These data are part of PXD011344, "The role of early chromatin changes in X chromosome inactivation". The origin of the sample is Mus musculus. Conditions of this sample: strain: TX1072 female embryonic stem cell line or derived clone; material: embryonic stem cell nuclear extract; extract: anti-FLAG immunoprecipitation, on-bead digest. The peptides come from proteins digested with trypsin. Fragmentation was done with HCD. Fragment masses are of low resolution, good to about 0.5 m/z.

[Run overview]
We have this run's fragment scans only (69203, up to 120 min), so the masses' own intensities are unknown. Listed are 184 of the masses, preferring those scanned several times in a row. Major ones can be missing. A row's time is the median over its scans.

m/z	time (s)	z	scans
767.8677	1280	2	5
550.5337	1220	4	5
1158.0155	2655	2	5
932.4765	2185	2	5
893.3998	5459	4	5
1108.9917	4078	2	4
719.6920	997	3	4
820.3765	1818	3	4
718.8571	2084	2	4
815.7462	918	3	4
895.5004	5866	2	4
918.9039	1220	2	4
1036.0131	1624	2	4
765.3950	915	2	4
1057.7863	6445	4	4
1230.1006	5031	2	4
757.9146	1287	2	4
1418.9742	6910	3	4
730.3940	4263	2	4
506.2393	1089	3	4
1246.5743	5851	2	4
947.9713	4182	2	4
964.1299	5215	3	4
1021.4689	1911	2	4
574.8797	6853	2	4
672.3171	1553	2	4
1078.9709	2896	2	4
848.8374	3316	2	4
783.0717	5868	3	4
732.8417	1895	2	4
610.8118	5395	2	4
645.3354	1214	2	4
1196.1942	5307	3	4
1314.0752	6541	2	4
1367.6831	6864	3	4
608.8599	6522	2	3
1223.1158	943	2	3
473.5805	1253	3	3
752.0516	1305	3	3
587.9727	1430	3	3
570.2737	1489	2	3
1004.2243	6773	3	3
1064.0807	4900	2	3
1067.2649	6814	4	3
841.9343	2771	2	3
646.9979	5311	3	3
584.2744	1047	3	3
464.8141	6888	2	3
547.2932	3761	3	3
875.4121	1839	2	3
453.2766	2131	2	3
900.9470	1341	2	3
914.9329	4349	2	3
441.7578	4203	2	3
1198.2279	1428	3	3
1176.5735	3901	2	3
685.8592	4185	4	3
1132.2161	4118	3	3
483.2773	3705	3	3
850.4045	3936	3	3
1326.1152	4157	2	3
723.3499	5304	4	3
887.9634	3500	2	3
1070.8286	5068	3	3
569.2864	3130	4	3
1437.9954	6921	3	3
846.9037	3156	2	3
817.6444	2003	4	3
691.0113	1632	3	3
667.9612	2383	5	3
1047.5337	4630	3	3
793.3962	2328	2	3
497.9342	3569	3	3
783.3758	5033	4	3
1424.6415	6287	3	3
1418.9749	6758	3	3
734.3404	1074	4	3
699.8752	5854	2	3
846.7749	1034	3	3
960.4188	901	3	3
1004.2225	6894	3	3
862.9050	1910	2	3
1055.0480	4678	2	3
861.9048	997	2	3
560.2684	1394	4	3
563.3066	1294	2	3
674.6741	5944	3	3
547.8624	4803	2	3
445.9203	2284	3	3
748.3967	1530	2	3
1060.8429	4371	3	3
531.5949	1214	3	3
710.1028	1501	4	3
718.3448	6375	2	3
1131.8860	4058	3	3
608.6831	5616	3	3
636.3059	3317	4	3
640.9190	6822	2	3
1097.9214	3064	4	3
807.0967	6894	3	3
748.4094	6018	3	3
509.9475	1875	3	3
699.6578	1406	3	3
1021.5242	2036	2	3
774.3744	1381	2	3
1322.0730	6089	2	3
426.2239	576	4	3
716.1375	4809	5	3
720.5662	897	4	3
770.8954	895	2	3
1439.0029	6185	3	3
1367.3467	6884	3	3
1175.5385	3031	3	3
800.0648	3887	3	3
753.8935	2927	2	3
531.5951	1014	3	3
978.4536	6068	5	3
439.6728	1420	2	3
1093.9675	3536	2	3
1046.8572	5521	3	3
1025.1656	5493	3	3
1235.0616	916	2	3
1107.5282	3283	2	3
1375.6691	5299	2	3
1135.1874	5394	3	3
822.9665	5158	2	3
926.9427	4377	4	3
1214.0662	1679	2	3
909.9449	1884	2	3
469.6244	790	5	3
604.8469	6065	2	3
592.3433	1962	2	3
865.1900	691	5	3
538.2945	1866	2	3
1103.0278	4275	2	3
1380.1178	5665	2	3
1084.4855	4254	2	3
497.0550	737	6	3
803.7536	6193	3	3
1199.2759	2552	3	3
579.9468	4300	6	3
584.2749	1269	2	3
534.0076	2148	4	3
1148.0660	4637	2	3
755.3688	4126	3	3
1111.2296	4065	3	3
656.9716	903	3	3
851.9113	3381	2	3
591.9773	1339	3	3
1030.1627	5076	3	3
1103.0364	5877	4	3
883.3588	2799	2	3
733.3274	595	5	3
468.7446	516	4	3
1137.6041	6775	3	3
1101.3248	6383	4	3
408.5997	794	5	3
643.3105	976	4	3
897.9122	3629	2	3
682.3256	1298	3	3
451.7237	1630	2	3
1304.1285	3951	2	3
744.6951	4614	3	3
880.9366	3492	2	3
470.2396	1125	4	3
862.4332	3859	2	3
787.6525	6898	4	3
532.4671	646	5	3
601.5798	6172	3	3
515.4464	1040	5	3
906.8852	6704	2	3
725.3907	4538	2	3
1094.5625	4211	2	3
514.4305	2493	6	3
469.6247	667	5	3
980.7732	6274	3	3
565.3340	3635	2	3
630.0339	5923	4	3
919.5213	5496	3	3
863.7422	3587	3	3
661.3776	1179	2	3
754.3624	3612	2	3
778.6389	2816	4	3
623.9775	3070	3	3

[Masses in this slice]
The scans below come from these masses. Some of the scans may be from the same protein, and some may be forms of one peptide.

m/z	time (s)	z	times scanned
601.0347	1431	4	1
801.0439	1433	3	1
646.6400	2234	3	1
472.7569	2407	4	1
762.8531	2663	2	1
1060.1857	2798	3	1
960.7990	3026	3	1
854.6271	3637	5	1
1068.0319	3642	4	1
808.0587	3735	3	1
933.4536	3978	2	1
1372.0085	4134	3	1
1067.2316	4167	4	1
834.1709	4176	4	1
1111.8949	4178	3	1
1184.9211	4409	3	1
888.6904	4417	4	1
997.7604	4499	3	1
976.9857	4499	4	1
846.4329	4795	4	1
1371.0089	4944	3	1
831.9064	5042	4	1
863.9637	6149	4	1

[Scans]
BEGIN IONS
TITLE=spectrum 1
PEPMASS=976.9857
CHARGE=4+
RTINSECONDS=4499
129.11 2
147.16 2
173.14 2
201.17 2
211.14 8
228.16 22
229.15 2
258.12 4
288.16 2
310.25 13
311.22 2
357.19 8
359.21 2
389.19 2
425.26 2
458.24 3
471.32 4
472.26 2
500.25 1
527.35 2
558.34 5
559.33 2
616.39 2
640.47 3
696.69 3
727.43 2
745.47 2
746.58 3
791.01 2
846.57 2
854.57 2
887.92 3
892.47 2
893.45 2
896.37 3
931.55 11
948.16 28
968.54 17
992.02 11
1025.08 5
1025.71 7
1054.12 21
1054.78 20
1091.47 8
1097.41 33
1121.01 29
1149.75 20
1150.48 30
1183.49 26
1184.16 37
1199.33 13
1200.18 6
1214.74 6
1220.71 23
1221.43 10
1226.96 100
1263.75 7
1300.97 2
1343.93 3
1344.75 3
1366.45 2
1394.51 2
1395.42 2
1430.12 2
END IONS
Proposed sequence: VQETSAESVDATSHQLQELRSELLVVTQERDDYK at M+1
How sure: low
Also possible: VQETSAESVDATSHQLQELRSELLVVTQ(+0.98)ERDDYK, very low; VQETSAESVDATSHQ(+0.98)LQELRSELLVVTQERDDYK, very low; VQETSAESVDATSHQLQ(+0.98)ELRSELLVVTQERDDYK, very low
Matched peaks under the best match:
mz,ion
147.16,y1 +K
310.25,y2 +Y
425.26,y3 +D
1054.78,y8
1343.93,y22(2+)
896.37,y22(3+)
1394.51,y23(2+) +T
992.02,y25(3+) +DA
1025.08,y26(3+) +V
1054.12,y27(3+) +S
1121.01,y29(3+) +AE
1183.49,y31(3+) +TS
228.16,b2 +VQ
357.19,b3 +E
458.24,b4 +T
616.39,b6 +SA
745.47,b7 +E
931.55,b9 +SV
1199.33,b32(3+)
129.11,y1-H2O
211.14,b2-NH3
1220.71,y32-H2O(3+) or y32-NH3(3+)

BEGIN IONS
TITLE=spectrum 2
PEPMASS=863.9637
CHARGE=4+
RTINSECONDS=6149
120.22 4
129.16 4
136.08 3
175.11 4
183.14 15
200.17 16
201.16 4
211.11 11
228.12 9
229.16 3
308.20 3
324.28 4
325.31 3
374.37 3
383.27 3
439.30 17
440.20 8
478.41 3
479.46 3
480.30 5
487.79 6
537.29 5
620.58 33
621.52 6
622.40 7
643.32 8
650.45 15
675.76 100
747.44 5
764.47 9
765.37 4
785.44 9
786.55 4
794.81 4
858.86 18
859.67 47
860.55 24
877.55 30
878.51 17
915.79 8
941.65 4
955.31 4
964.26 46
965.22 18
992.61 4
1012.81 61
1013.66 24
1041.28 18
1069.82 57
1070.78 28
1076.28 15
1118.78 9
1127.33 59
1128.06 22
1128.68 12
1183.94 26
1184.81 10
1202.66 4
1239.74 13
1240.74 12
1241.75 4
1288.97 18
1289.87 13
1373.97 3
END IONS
Proposed sequence: QVPLGPDGLPLLDGGPPLGSFADGPLDRHYLLR
How sure: high
Matched peaks:
mz,ion
175.11,y1 +R
1239.74,y10
620.58,y10(2+)
858.86,y15(2+)
915.79,y16(2+) +L
964.26,y17(2+) +P
643.32,y17(3+)
1012.81,y18(2+) +P
675.76,y18(3+)
1069.82,y20(2+) +GG
1127.33,y21(2+) +D
1183.94,y22(2+) +L
1288.97,y24(2+) +PL
1373.97,y26(2+) +GL
1076.28,y31(3+)
228.12,b2 +QV
764.47,b8
877.55,b9 +L
439.30,b9(2+)
383.27,y3-H2O
211.11,b2-NH3
308.20,b3-NH3
747.44,b8-NH3
200.17,a2
1041.28,y19(2+) or b22-H2O(2+)
120.22,Imm-F
136.08,Imm-Y
765.37,b8 isotope
878.51,b9 isotope
1240.74,y10 isotope

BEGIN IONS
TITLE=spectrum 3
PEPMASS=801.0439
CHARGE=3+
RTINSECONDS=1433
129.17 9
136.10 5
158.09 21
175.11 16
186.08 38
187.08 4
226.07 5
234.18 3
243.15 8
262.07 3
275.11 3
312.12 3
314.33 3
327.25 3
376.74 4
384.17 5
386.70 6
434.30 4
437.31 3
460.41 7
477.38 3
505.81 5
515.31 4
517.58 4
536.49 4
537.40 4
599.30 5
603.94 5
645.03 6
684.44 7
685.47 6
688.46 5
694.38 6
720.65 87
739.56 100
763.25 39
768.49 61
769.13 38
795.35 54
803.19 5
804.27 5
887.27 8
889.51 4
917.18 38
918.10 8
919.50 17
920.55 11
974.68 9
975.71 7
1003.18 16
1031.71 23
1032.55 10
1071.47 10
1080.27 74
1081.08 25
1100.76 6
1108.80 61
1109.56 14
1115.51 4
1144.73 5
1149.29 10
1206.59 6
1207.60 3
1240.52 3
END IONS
Proposed sequence: NAGPGGDGGNRGGKGDDFPWWKR
How sure: high
Matched peaks:
mz,ion
175.11,y1 +R
386.70,y5(2+)
919.50,y6 +F
460.41,y6(2+)
1206.59,y9 +GDD
603.94,y9(2+)
917.18,y16(2+)
974.68,y17(2+) +D
1003.18,y18(2+) +G
1031.71,y19(2+) +G
1080.27,y20(2+) +P
720.65,y20(3+)
1108.80,y21(2+) +G
739.56,y21(3+)
763.25,y22(3+) +A
186.08,b2 +NA
243.15,b3 +G
477.38,b11(2+)
505.81,b12(2+) +G
684.44,b16(2+)
226.07,b3-NH3
312.12,a4
158.09,a2 or y1-NH3
1071.47,y20-NH3(2+) or y20-H2O(2+)
795.35,parent-H2O(3+)
920.55,y6 isotope
1207.60,y9 isotope

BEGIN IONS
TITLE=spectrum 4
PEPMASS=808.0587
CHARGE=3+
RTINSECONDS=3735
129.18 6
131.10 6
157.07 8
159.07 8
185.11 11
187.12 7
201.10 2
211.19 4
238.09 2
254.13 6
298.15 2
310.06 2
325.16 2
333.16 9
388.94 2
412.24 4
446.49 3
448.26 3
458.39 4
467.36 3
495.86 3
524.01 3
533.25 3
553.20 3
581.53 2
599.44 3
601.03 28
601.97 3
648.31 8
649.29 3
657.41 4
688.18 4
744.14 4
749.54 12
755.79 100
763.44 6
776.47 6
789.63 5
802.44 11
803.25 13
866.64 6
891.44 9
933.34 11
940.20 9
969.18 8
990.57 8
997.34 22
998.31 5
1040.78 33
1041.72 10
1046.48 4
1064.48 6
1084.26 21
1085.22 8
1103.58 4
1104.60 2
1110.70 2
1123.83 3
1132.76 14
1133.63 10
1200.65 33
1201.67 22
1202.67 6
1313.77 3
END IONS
Proposed sequence: GTPSSGGFDDSTLPLVDKSLDGEK
How sure: high
Matched peaks:
mz,ion
333.16,y3 +GEK
448.26,y4 +D
648.31,y6 +SL
776.47,y7 +K
891.44,y8 +D
990.57,y9 +V
1103.58,y10 +L
1200.65,y11 +P
601.03,y11(2+)
1313.77,y12 +L
657.41,y12(2+)
866.64,y16(2+)
940.20,y17(2+) +F
997.34,y19(2+) +GG
1040.78,y20(2+) +S
1084.26,y21(2+) +S
1132.76,y22(2+) +P
755.79,y22(3+)
159.07,b2 +GT
749.54,y22-H2O(3+)
238.09,b3-H2O
412.24,b5-H2O
131.10,a2
802.44,parent-H2O(3+)
649.29,y6 isotope
1104.60,y10 isotope
1201.67,y11 isotope

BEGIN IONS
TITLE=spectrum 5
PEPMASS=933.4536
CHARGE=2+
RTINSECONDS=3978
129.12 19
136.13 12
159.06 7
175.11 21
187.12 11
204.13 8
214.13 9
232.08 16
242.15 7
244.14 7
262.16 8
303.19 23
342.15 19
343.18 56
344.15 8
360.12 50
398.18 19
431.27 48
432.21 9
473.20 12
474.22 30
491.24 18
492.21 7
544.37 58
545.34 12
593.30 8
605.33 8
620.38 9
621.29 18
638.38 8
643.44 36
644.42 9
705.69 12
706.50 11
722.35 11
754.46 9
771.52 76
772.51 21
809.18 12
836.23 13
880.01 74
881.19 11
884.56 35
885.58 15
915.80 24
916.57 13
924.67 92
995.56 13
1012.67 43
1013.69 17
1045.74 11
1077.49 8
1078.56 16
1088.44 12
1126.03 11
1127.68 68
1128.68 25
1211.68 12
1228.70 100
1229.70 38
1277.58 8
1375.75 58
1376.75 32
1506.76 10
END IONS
Proposed sequence: QCQMFTDQIQVLQQR
How sure: high
Matched peaks:
mz,ion
175.11,y1 +R
303.19,y2 +Q
431.27,y3 +Q
544.37,y4 +L
643.44,y5 +V
771.52,y6 +Q
884.56,y7 +I
1012.67,y8 +Q
1127.68,y9 +D
1228.70,y10 +T
1375.75,y11 +F
1506.76,y12 +M
232.08,b2 +QC
360.12,b3 +Q
491.24,b4 +M
638.38,b5 +F
995.56,y8-NH3
1211.68,y10-NH3
809.18,y13-H2O(2+)
214.13,b2-H2O
342.15,b3-H2O
343.18,b3-NH3
473.20,b4-H2O
474.22,b4-NH3
620.38,b5-H2O
621.29,b5-NH3
722.35,b6-NH3
1077.49,b9-H2O
1078.56,b9-NH3
204.13,a2
924.67,parent-H2O(2+)
432.21,y3 isotope
492.21,b4 isotope
545.34,y4 isotope
644.42,y5 isotope
772.51,y6 isotope
885.58,y7 isotope
1013.69,y8 isotope
1128.68,y9 isotope
1229.70,y10 isotope
1376.75,y11 isotope

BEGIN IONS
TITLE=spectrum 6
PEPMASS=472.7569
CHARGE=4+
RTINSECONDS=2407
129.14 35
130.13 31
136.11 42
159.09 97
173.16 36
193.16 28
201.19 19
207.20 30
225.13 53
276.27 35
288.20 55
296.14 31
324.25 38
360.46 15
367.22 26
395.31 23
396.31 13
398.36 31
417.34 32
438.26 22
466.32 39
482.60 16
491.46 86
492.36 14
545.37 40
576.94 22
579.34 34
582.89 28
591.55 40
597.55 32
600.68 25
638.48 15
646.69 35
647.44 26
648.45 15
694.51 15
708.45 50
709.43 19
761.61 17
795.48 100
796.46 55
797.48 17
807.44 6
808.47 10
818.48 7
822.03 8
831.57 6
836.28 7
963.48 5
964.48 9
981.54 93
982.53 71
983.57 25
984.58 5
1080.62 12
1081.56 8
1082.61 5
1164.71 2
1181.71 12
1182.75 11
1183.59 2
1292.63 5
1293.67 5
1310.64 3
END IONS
Proposed sequence: AASHVLQTVWSYKELR
How sure: high
Matched peaks:
mz,ion
288.20,y2 +LR
417.34,y3 +E
545.37,y4 +K
708.45,y5 +Y
795.48,y6 +S
398.36,y6(2+)
981.54,y7 +W
1080.62,y8 +V
1181.71,y9 +T
591.55,y9(2+)
761.61,y12(2+) +VLQ
367.22,b4
466.32,b5 +V
579.34,b6 +L
808.47,b8 +QT
963.48,y7-H2O
964.48,y7-NH3
1164.71,y9-NH3
1292.63,y10-NH3
438.26,a5
491.46,y7(2+) or b13(3+)
136.11,Imm-Y
159.09,Imm-W
709.43,y5 isotope
796.46,y6 isotope
982.53,y7 isotope
1081.56,y8 isotope
1182.75,y9 isotope

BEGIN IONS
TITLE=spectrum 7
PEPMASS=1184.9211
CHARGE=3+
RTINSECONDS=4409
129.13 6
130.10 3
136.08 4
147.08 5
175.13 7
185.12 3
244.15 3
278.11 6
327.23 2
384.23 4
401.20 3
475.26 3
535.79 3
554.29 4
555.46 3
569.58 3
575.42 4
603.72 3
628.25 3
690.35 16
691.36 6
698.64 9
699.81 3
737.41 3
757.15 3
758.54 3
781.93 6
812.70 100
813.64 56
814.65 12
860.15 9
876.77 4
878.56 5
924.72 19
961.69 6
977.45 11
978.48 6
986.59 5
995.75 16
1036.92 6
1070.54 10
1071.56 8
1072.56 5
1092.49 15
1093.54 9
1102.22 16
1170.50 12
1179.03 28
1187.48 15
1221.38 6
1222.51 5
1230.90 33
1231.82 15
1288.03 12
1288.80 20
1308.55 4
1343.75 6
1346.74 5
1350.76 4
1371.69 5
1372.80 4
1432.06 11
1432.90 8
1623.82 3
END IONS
Proposed sequence: ARAFEDTADDAGELIEERPPFPAATAPLAQPER at M+1
How sure: fairly high
Matched peaks:
mz,ion
175.13,y1 +R
401.20,y3 +PE
781.93,y15(2+)
860.15,y16(2+) +R
924.72,y17(2+) +E
1102.22,y20(2+) +LIE
1230.90,y23(2+) +AGE
1288.03,y24(2+) +D
1432.06,y27(2+) +TAD
575.42,b5
690.35,b6 +D
977.45,b9 +TAD
995.75,b18(2+)
1371.69,b26(2+)
384.23,y3-NH3
1350.76,y13-H2O
986.59,b18-H2O(2+)
1092.49,b10 or b20(2+)
1179.03,parent-H2O(3+)
691.36,b6 isotope
978.48,b9 isotope

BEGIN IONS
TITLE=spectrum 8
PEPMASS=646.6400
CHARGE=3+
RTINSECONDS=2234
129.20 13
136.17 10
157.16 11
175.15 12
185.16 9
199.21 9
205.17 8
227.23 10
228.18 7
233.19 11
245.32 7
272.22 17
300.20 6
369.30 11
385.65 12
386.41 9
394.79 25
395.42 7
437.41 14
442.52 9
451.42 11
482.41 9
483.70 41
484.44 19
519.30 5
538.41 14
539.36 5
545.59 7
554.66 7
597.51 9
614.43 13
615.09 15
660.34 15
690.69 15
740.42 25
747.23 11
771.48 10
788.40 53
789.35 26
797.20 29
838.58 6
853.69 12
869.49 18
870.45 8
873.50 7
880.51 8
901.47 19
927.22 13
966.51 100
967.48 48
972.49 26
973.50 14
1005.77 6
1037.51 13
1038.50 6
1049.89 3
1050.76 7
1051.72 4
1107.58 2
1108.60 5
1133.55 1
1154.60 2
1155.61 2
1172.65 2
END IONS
Proposed sequence: QERMDQIAPESDYSLR
How sure: high
Matched peaks:
mz,ion
175.15,y1 +R
538.41,y4 +YSL
740.42,y6 +SD
869.49,y7 +E
966.51,y8 +P
483.70,y8(2+)
1037.51,y9 +A
519.30,y9(2+)
660.34,b5
788.40,b6 +Q
394.79,b6(2+)
901.47,b7 +I
451.42,b7(2+)
972.49,b8 +A
157.16,y1-H2O
136.17,Imm-Y
539.36,y4 isotope
789.35,b6 isotope
870.45,y7 isotope
967.48,y8 isotope
973.50,b8 isotope
1038.50,y9 isotope

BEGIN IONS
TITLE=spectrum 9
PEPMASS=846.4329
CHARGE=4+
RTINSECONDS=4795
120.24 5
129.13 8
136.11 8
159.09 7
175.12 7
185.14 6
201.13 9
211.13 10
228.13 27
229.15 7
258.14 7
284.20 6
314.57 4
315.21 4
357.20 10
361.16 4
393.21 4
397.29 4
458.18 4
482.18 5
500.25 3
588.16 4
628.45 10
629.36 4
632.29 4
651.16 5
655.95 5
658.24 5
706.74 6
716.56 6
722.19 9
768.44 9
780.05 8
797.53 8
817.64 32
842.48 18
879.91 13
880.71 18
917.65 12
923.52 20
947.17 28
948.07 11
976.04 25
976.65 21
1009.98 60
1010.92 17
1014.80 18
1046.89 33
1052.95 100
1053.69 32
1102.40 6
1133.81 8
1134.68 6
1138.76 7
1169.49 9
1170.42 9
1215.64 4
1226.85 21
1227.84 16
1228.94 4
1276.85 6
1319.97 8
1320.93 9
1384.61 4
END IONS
Proposed sequence: VQETSAESVDATSHQLQELRSELLVVTQER
How sure: fairly high
Matched peaks:
mz,ion
175.12,y1 +R
632.29,y5
1133.81,y19(2+)
1169.49,y20(2+) +A
780.05,y20(3+)
1226.85,y21(2+) +D
1319.97,y23(2+) +SV
923.52,y24(3+) +E
947.17,y25(3+) +A
976.04,y26(3+) +S
1009.98,y27(3+) +T
1052.95,y28(3+) +E
228.13,b2 +VQ
357.20,b3 +E
458.18,b4 +T
842.48,b16(2+)
211.13,b2-NH3
722.19,y12(2+) or b14(2+)

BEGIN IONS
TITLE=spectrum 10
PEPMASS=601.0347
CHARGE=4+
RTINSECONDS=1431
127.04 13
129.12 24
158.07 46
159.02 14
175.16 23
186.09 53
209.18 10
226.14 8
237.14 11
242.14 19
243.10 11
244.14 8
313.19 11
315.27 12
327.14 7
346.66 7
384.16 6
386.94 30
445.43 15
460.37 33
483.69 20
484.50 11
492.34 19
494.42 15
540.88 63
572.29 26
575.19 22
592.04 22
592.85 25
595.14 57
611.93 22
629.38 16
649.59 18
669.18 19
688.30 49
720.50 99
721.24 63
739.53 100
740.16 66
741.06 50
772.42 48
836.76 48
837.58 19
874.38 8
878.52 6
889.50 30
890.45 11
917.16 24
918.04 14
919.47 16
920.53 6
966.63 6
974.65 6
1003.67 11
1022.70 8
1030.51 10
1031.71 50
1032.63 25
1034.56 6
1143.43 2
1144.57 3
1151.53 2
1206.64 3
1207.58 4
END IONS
The same neutral mass as scan 3, at another charge and at about the same time. The peaks in common include scan 3's y6, y6(2+), y9, y16(2+), y17(2+), y19(2+), y20(3+) and y21(3+).
Proposed sequence: NAGPGGDGGNRGGKGDDFPWWKR
How sure: high
Matched peaks:
mz,ion
175.16,y1 +R
772.42,y5
386.94,y5(2+)
919.47,y6 +F
460.37,y6(2+)
1034.56,y7 +D
575.19,y8(2+) +D
1206.64,y9 +G
483.69,y12(3+) +GGK
592.85,y15(3+) +GNR
917.16,y16(2+) +G
611.93,y16(3+)
974.65,y17(2+) +D
669.18,y18(3+) +G
1031.71,y19(2+) +G
688.30,y19(3+)
720.50,y20(3+) +P
739.53,y21(3+) +G
186.09,b2 +NA
1022.70,y19-H2O(2+)
226.14,b3-NH3
158.07,a2
920.53,y6 isotope

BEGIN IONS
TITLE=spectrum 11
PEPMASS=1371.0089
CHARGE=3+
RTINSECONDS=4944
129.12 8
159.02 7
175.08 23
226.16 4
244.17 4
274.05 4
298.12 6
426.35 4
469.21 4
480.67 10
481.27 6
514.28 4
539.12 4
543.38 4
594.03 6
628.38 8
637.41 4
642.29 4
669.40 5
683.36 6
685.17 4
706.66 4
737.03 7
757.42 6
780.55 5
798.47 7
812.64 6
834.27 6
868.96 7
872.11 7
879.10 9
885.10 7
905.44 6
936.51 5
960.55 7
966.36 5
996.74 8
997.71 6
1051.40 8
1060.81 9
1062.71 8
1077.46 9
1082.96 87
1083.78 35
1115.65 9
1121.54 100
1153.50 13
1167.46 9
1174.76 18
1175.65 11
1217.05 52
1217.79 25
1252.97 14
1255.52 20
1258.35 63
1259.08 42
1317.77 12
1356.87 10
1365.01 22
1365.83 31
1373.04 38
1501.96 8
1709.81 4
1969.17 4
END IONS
Proposed sequence: AFEDTADDAGELIEERPPFPAATAPLAQPERGSLGSLDR at M+1
How sure: medium
Matched peaks:
mz,ion
175.08,y1 +R
274.05,y5(2+)
960.55,y9
480.67,y9(2+)
594.03,y11(2+) +PE
798.47,y15(2+)
834.27,y16(2+) +A
637.41,y19(3+) +AAT
1077.46,y21(2+) +FP
1174.76,y23(2+) +PP
1252.97,y24(2+) +R
1082.96,y31(3+)
1217.05,y35(3+)
936.51,b9
1258.35,b24(2+)
642.29,y6-H2O
1153.50,y33-H2O(3+)
1365.01,parent-H2O(3+)

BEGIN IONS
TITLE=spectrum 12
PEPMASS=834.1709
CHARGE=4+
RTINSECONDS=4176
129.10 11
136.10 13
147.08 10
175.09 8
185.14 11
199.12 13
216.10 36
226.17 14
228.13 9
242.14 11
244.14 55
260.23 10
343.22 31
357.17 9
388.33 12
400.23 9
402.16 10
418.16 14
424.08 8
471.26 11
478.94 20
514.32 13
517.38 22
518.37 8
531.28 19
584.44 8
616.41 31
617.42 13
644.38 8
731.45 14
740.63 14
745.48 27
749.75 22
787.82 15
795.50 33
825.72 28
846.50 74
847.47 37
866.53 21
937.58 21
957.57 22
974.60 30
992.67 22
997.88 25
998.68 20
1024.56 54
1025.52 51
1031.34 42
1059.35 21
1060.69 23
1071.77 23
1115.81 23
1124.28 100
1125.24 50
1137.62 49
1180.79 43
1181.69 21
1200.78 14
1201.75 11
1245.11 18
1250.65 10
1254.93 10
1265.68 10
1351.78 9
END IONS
Proposed sequence: NEVQLLEIEKSHIHSQCEELQTEVEQLK
How sure: high
Matched peaks:
mz,ion
147.08,y1 +K
260.23,y2 +L
388.33,y3 +Q
517.38,y4 +E
616.41,y5 +V
745.48,y6 +E
846.50,y7 +T
424.08,y7(2+)
974.60,y8 +Q
1254.93,y21(2+)
1031.34,y26(3+)
244.14,b2 +NE
343.22,b3 +V
471.26,b4 +Q
584.44,b5 +L
1124.28,b19(2+)
1180.79,b20(2+) +L
129.10,y1-H2O
242.14,y2-H2O
1060.69,y18-H2O(2+)
226.17,b2-H2O
1265.68,b11-H2O
216.10,a2
957.57,y16(2+) or y8-NH3
518.37,y4 isotope
617.42,y5 isotope
847.47,y7 isotope

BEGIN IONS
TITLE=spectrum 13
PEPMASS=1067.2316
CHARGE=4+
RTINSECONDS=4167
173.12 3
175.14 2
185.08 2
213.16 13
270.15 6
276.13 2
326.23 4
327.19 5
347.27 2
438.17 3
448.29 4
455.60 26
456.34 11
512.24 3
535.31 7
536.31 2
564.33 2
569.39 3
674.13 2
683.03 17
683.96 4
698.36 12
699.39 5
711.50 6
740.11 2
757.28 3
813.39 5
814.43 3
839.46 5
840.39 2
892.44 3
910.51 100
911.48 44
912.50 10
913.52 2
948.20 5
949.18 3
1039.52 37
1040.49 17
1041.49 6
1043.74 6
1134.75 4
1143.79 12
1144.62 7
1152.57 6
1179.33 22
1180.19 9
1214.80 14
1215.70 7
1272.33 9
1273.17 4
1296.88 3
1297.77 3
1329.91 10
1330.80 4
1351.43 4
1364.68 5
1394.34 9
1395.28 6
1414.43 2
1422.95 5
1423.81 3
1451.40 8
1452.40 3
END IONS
Proposed sequence: SLPEHFQ(+0.98)AEPYGLEDDTRSLAADDEGGPDLEPDYSTATR
How sure: fairly high
Matched peaks:
mz,ion
175.14,y1 +R
276.13,y2 +T
347.27,y3 +A
448.29,y4 +T
535.31,y5 +S
698.36,y6 +Y
813.39,y7 +D
910.51,y8 +P
1039.52,y9 +E
1152.57,y10 +L
1364.68,y12 +PD
683.03,y12(2+)
564.33,b5
840.39,b7 +FQ(+0.98)
456.34,b8(2+) +A
569.39,b10(2+) +EP
1143.79,b20(2+)
1179.33,b21(2+) +A
1214.80,b22(2+) +A
1272.33,b23(2+) +D
1329.91,b24(2+) +D
892.44,y8-H2O
173.12,a2
270.15,a3
699.39,y6 isotope
814.43,y7 isotope

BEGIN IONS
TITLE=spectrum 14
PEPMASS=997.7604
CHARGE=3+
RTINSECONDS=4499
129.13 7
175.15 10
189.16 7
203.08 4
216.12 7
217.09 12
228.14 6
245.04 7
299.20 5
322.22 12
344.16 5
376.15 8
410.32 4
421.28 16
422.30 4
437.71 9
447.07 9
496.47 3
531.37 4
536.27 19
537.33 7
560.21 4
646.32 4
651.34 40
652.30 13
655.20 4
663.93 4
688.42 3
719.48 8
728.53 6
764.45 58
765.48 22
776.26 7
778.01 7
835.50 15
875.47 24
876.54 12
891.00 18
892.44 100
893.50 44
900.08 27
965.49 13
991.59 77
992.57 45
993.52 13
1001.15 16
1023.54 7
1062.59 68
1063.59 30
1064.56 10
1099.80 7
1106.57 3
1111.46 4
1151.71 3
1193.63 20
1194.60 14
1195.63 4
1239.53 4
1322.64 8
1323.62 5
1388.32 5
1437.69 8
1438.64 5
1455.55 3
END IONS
Proposed sequence: SECSQAS(-18.01)CTESKSEVDEM(+15.99)AVQLDDVFR
How sure: very low
Also possible: SECSQASCTE(-18.01)SKSEVDEM(+15.99)AVQLDDVFR, very low; SECSQASCT(-18.01)ESKSEVDEM(+15.99)AVQLDDVFR, very low
Positional isomers that this scan does not fully resolve.
Matched peaks under the best match:
mz,ion
175.15,y1 +R
322.22,y2 +F
421.28,y3 +V
536.27,y4 +D
651.34,y5 +D
764.45,y6 +L
892.44,y7 +Q
447.07,y7(2+)
991.59,y8 +V
496.47,y8(2+)
1062.59,y9 +A
1193.63,y21(2+)
1388.32,y25(2+)
217.09,b2 +SE
965.49,b18(2+)
1001.15,b19(2+) +A
875.47,y7-NH3
189.16,a2
422.30,y3 isotope
537.33,y4 isotope
652.30,y5 isotope
765.48,y6 isotope
876.54,y7-NH3 isotope
893.50,y7 isotope
1063.59,y9 isotope

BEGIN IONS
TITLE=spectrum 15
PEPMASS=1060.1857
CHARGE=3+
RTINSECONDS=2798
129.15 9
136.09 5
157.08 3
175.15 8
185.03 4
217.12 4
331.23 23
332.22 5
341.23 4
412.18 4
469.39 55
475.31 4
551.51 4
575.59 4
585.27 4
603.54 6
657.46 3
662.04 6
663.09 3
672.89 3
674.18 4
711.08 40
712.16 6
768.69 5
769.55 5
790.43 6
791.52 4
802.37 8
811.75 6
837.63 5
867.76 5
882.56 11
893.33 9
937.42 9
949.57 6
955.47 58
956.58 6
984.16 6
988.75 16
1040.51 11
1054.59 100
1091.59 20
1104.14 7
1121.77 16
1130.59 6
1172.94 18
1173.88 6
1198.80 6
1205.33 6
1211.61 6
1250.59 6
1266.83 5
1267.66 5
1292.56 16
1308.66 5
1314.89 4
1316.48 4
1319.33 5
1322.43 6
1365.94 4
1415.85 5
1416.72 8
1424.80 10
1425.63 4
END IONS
Proposed sequence: SLDGEKSNTRDVIPMDTLGPDGYATVDRR
How sure: fairly high
Matched peaks:
mz,ion
175.15,y1 +R
331.23,y2 +R
937.42,y8
469.39,y8(2+)
711.08,y13(2+)
768.69,y14(2+) +D
882.56,y16(2+) +PM
988.75,y18(2+) +VI
893.33,y24(3+)
955.47,y26(3+) +GE
1121.77,b21(2+)
1424.80,b27(2+)
1054.59,parent-H2O(3+)
136.09,Imm-Y

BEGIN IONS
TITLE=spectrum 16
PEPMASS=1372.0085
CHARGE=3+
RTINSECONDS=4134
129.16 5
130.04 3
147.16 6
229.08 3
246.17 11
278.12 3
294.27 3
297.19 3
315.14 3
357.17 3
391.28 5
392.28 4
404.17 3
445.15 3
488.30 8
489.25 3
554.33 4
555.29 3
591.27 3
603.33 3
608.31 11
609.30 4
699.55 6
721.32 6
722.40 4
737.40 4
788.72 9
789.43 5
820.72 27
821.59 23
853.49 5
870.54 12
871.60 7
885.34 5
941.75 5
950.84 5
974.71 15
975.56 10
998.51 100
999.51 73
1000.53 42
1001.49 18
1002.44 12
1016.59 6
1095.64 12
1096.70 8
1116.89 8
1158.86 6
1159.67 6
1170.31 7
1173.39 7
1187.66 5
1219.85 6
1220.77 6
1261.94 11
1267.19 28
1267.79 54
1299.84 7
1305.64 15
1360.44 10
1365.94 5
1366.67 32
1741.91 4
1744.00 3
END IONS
Proposed sequence: LSNPPVENSSYKNDDDEDVIILEENSTPKPAVDLEVK at M+1
How sure: medium
Matched peaks:
mz,ion
147.16,y1 +K
246.17,y2 +V
488.30,y4 +LE
603.33,y5 +D
870.54,y8 +PAV
998.51,y9 +K
1095.64,y10 +P
699.55,y13(2+) +NST
941.75,y17(2+)
1267.19,y34(3+)
315.14,b3 +LSN
608.31,b6 +PPV
737.40,b7 +E
129.16,y1-H2O
229.08,y2-NH3
357.17,y3-H2O
853.49,y8-NH3
297.19,b3-H2O
591.27,b6-NH3
489.25,y4 isotope
609.30,b6 isotope
871.60,y8 isotope
999.51,y9 isotope
1096.70,y10 isotope

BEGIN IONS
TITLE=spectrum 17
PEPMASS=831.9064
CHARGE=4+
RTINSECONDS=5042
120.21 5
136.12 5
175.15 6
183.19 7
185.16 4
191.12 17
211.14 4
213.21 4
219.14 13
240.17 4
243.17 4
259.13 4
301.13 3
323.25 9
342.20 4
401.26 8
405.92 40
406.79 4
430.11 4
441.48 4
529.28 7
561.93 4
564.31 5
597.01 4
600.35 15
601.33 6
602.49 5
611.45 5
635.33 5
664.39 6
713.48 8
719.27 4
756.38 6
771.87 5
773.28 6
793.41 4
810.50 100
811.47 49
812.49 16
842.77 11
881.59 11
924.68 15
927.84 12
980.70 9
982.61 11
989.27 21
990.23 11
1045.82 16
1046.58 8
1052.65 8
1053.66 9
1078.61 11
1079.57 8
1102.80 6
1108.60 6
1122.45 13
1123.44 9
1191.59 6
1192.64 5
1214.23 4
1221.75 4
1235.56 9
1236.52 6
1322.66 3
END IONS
Proposed sequence: AFEDTADDAGELIEERPPFPAATAPLAQPER
How sure: high
Matched peaks:
mz,ion
175.15,y1 +R
401.26,y3 +PE
529.28,y4 +Q
600.35,y5 +A
713.48,y6 +L
810.50,y7 +P
405.92,y7(2+)
881.59,y8 +A
441.48,y8(2+)
982.61,y9 +T
1053.66,y10 +A
1221.75,y12 +PA
611.45,y12(2+)
924.68,y17(2+)
989.27,y18(2+) +E
1045.82,y19(2+) +I
219.14,b2 +AF
564.31,b5 +EDT
635.33,b6 +A
1122.45,b11
1235.56,b12 +L
1052.65,b19(2+)
191.12,a2
120.21,Imm-F
601.33,y5 isotope
811.47,y7 isotope
1123.44,b11 isotope
1236.52,b12 isotope

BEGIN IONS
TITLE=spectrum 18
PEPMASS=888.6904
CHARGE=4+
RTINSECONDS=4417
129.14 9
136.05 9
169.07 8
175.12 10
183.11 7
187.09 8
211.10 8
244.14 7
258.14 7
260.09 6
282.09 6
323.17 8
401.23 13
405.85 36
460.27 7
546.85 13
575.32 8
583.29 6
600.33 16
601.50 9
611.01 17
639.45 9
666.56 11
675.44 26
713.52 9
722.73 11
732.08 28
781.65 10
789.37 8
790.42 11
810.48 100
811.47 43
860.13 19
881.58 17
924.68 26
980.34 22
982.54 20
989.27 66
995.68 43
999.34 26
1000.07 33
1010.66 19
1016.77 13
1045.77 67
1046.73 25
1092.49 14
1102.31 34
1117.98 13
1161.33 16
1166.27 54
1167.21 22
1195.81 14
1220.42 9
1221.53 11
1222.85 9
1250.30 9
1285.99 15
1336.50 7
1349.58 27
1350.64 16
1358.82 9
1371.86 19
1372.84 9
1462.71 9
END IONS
Against scan 17, this peptide measures about 227.14 Da heavier. Shared peaks include that scan's y6, y7, y7(2+), y8, y9, y17(2+), y18(2+) and y19(2+). Moved by the same mass, divided by the ion's charge: that scan's b11 to 1349.58 (b13 here), b12 to 1462.71 (b14 here), b19(2+) to 1166.27 (b21(2+) here).
Proposed sequence: ARAFEDTADDAGELIEERPPFPAATAPLAQPER
How sure: high
Matched peaks:
mz,ion
175.12,y1 +R
401.23,y3 +PE
600.33,y5 +AQ
713.52,y6 +L
810.48,y7 +P
405.85,y7(2+)
881.58,y8 +A
982.54,y9 +T
860.13,y16(2+)
924.68,y17(2+) +E
989.27,y18(2+) +E
1045.77,y19(2+) +I
1102.31,y20(2+) +L
575.32,b5
1092.49,b10
546.85,b10(2+)
1220.42,b12 +AG
1349.58,b13 +E
675.44,b13(2+)
1462.71,b14 +L
732.08,b14(2+)
995.68,b18(2+)
1166.27,b21(2+) +PPF
1250.30,b23(2+) +PA
1285.99,b24(2+) +A
1371.86,b26(2+) +TA
583.29,y5-NH3
211.10,b2-NH3
282.09,b3-NH3
611.01,b12(2+) or y17-H2O(3+)
811.47,y7 isotope
1350.64,b13 isotope

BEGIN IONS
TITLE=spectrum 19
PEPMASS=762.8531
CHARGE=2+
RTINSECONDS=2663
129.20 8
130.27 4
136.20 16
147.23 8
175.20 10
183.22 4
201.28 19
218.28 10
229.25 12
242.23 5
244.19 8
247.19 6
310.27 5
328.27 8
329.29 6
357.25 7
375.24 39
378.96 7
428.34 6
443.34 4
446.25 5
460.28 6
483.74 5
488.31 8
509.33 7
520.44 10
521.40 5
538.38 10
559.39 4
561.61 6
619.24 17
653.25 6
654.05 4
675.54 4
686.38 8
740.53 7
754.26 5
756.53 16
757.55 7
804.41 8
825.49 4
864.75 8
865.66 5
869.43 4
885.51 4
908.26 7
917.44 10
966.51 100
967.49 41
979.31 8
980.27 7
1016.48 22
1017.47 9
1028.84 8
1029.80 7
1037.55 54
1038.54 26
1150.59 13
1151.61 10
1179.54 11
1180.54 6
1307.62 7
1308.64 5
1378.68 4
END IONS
Relative to scan 8, the neutral mass is about 413.21 Da lighter. Shared peaks include scan 8's y1, y4, y6, y7, y8, y8(2+) and y9. Shifted by that mass: that scan's b5 to 247.19 (b2 here), b7 to 488.31 (b4 here), b8 to 559.39 (b5 here).
Proposed sequence: MDQIAPESDYSLR
How sure: high
Matched peaks:
mz,ion
175.20,y1 +R
538.38,y4 +YSL
740.53,y6 +SD
869.43,y7 +E
966.51,y8 +P
483.74,y8(2+)
1037.55,y9 +A
247.19,b2 +MD
488.31,b4 +QI
559.39,b5 +A
520.44,y4-H2O
229.25,b2-H2O
460.28,a4
375.24,b3 or y3
1150.59,b10 or y10
136.20,Imm-Y
967.49,y8 isotope
1038.54,y9 isotope

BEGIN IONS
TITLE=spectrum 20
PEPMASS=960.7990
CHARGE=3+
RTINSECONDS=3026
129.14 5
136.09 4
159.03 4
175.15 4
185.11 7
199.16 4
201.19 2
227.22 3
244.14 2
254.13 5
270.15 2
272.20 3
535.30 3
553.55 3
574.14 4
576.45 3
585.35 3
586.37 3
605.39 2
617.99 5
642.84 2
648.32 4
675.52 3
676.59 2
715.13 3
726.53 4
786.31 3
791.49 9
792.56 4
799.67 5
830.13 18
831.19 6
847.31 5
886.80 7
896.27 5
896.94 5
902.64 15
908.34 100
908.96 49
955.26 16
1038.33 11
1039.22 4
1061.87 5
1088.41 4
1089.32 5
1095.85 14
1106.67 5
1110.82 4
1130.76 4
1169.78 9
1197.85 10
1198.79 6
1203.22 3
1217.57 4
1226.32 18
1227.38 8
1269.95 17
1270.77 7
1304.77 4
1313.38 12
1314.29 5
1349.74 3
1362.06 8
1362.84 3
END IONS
Relative to scan 4, this peptide measures about 458.22 Da heavier. Shared peaks include scan 4's b2. Moved by the same mass, divided by the ion's charge: that scan's y3 to 791.49 (y7 here), y6 to 1106.67 (y10 here), y8 to 1349.74 (y12 here), y11(2+) to 830.13 (y15(2+) here), y16(2+) to 1095.85 (y20(2+) here).
Proposed sequence: GTPSSGGFDDSTLPLVDKSLDGEKSNTR
How sure: high
Matched peaks:
mz,ion
175.15,y1 +R
605.39,y5
791.49,y7 +GE
1106.67,y10 +SLD
617.99,y11(2+) +K
1349.74,y12 +D
675.52,y12(2+)
830.13,y15(2+) +PLV
1038.33,y19(2+)
1095.85,y20(2+) +D
1197.85,y22(2+) +GF
1226.32,y23(2+) +G
1269.95,y24(2+) +S
1313.38,y25(2+) +S
1362.06,y26(2+) +P
908.34,y26(3+)
159.03,b2 +GT
792.56,y7 isotope

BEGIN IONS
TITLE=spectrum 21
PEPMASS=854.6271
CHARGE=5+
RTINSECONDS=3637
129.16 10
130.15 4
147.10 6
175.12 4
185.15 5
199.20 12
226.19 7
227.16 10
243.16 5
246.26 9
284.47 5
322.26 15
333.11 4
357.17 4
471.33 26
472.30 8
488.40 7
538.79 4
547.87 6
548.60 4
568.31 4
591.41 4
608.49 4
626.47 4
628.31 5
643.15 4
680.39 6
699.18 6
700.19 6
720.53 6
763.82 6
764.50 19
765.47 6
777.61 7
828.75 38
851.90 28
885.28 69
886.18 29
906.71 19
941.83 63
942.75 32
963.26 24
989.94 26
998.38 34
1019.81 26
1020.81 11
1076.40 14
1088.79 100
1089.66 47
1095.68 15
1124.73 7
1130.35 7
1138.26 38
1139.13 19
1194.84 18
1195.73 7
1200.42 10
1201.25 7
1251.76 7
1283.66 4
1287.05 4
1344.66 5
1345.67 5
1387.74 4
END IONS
Proposed sequence: RLSNPPVENSSYKNDDDEDVIILEENSTPKPAVDLEVK
How sure: high
Matched peaks:
mz,ion
147.10,y1 +K
246.26,y2 +V
488.40,y4 +LE
1095.68,y10
1283.66,y12 +ST
885.28,y16(2+)
941.83,y17(2+) +I
471.33,b4
568.31,b5 +P
764.50,b7 +PV
547.87,b10(2+) +ENS
591.41,b11(2+) +S
1344.66,b12 +Y
851.90,b15(2+) +KND
1088.79,b19(2+)
1138.26,b20(2+) +V
1194.84,b21(2+) +I
1076.40,b10-H2O
129.16,a1 or y1-H2O
998.38,y9 or y18(2+)
472.30,b4 isotope
765.47,b7 isotope
1345.67,b12 isotope

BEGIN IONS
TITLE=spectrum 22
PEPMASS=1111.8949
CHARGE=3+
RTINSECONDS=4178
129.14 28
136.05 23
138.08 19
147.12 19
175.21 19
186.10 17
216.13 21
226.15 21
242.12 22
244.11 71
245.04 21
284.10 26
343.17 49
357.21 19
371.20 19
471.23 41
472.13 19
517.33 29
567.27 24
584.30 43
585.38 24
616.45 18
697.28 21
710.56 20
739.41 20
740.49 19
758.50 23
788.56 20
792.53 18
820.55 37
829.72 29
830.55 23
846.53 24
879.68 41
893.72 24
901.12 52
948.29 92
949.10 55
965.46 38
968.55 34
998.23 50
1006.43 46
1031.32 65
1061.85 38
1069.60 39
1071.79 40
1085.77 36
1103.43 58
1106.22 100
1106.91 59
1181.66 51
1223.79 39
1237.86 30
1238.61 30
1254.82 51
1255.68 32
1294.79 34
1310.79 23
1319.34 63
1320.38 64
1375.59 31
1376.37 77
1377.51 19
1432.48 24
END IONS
The same neutral mass as scan 12, in a different charge state and at about the same time. The peaks in common include scan 12's b4, b5, y1, y4, y5, y7, y21(2+) and y26(3+).
Proposed sequence: NEVQLLEIEKSHIHSQCEELQTEVEQLK
How sure: high
Matched peaks:
mz,ion
147.12,y1 +K
517.33,y4 +EQL
616.45,y5 +V
846.53,y7 +TE
901.12,y15(2+)
1069.60,y18(2+) +SHI
1254.82,y21(2+) +IEK
1319.34,y22(2+) +E
1375.59,y23(2+) +L
1432.48,y24(2+) +L
998.23,y25(3+) +Q
1031.32,y26(3+) +V
244.11,b2 +NE
343.17,b3 +V
471.23,b4 +Q
584.30,b5 +L
697.28,b6 +L
879.68,b15(2+)
129.14,y1-H2O
242.12,y2-H2O
371.20,y3-NH3
226.15,b2-H2O
567.27,b5-NH3
216.13,a2
1106.22,parent-H2O(3+)

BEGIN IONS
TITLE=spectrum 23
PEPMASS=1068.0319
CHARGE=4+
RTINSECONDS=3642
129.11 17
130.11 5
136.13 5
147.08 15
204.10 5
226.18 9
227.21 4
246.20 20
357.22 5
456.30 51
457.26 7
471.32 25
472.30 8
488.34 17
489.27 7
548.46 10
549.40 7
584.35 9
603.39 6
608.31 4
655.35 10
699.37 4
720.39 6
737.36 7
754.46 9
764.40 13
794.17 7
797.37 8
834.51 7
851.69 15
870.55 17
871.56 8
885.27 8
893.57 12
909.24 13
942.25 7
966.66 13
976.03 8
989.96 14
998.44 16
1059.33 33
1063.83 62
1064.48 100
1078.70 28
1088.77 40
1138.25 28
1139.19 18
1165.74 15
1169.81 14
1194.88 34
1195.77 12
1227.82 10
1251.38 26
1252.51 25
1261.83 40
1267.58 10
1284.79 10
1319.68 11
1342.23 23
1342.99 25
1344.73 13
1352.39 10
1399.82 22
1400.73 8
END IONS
Same neutral mass as scan 21, in a different charge state and at about the same time. Recurring here: scan 21's b15(2+), b19(2+), b20(2+), b21(2+), y1, y2, y4 and y16(2+).
Proposed sequence: RLSNPPVENSSYKNDDDEDVIILEENSTPKPAVDLEVK
How sure: high
Matched peaks:
mz,ion
147.08,y1 +K
246.20,y2 +V
488.34,y4 +LE
603.39,y5 +D
870.55,y8 +PAV
548.46,y10(2+) +PK
699.37,y13(2+) +NST
885.27,y16(2+) +LEE
1169.81,y21(2+)
1284.79,y23(2+) +DD
1342.23,y24(2+) +D
976.03,y26(3+) +KN
1059.33,y28(3+) +SY
471.32,b4
764.40,b7 +PPV
893.57,b8 +E
1344.73,b12
794.17,b14(2+) +KN
851.69,b15(2+) +D
966.66,b17(2+) +DD
1088.77,b19(2+) +ED
1138.25,b20(2+) +V
1194.88,b21(2+) +I
1251.38,b22(2+) +I
834.51,b22(3+)
1078.70,y10-NH3
129.11,a1 or y1-H2O
909.24,b16(2+) or b24-H2O(3+)
1063.83,parent-H2O(4+)
136.13,Imm-Y
472.30,b4 isotope
489.27,y4 isotope
871.56,y8 isotope

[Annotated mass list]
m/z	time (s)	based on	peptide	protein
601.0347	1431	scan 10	NAGPGGDGGNRGGKGDDFPWWKR	Afg3l1
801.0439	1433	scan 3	NAGPGGDGGNRGGKGDDFPWWKR	Afg3l1
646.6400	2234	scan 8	QERMDQIAPESDYSLR	Morc3
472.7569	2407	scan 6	AASHVLQTVWSYKELR	Arvcf
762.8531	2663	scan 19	MDQIAPESDYSLR	Morc3
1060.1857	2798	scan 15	SLDGEKSNTRDVIPMDTLGPDGYATVDRR	Arvcf
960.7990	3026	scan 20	GTPSSGGFDDSTLPLVDKSLDGEKSNTR	Arvcf
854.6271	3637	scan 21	RLSNPPVENSSYKNDDDEDVIILEENSTPKPAVDLEVK	Morc3
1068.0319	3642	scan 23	RLSNPPVENSSYKNDDDEDVIILEENSTPKPAVDLEVK	Morc3
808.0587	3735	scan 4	GTPSSGGFDDSTLPLVDKSLDGEK	Arvcf
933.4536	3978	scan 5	QCQMFTDQIQVLQQR	Morc3
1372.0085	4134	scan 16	LSNPPVENSSYKNDDDEDVIILEENSTPKPAVDLEVK at M+1 (uncertain)	Morc3, if the peptide is right
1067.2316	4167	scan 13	SLPEHFQ(+0.98)AEPYGLEDDTRSLAADDEGGPDLEPDYSTATR	Arvcf
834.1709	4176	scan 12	NEVQLLEIEKSHIHSQCEELQTEVEQLK	Morc3
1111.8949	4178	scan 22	NEVQLLEIEKSHIHSQCEELQTEVEQLK	Morc3
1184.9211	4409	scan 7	ARAFEDTADDAGELIEERPPFPAATAPLAQPER at M+1	Arvcf
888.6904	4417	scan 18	ARAFEDTADDAGELIEERPPFPAATAPLAQPER	Arvcf
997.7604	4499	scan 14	SECSQAS(-18.01)CTESKSEVDEM(+15.99)AVQLDDVFR (only a guess)	Morc3, if the peptide is right
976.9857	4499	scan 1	VQETSAESVDATSHQLQELRSELLVVTQERDDYK at M+1 (uncertain)	Morc3, if the peptide is right
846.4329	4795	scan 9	VQETSAESVDATSHQLQELRSELLVVTQER	Morc3
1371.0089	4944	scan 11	AFEDTADDAGELIEERPPFPAATAPLAQPERGSLGSLDR at M+1 (uncertain)	Arvcf, if the peptide is right
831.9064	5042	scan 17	AFEDTADDAGELIEERPPFPAATAPLAQPER	Arvcf
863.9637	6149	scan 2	QVPLGPDGLPLLDGGPPLGSFADGPLDRHYLLR	Arvcf

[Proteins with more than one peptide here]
- Scans 2, 4, 6, 7, 13, 15, 17, 18 and 20: 8 peptides of Splicing regulator ARVCF (Arvcf, P98203). These scans cover residues 139-171, 251-289, 300-332, 822-837 and 861-907 of its 962 residues. Scan 11 may belong here too.
- Scans 5, 8, 9, 12, 19, 21, 22 and 23: 6 peptides of MORC family CW-type zinc finger protein 3 (Morc3, F7BJB9). These scans cover residues 237-252, 561-598, 684-713, 719-733 and 838-865 of its 942 residues. Scans 1, 14 and 16 may belong here too.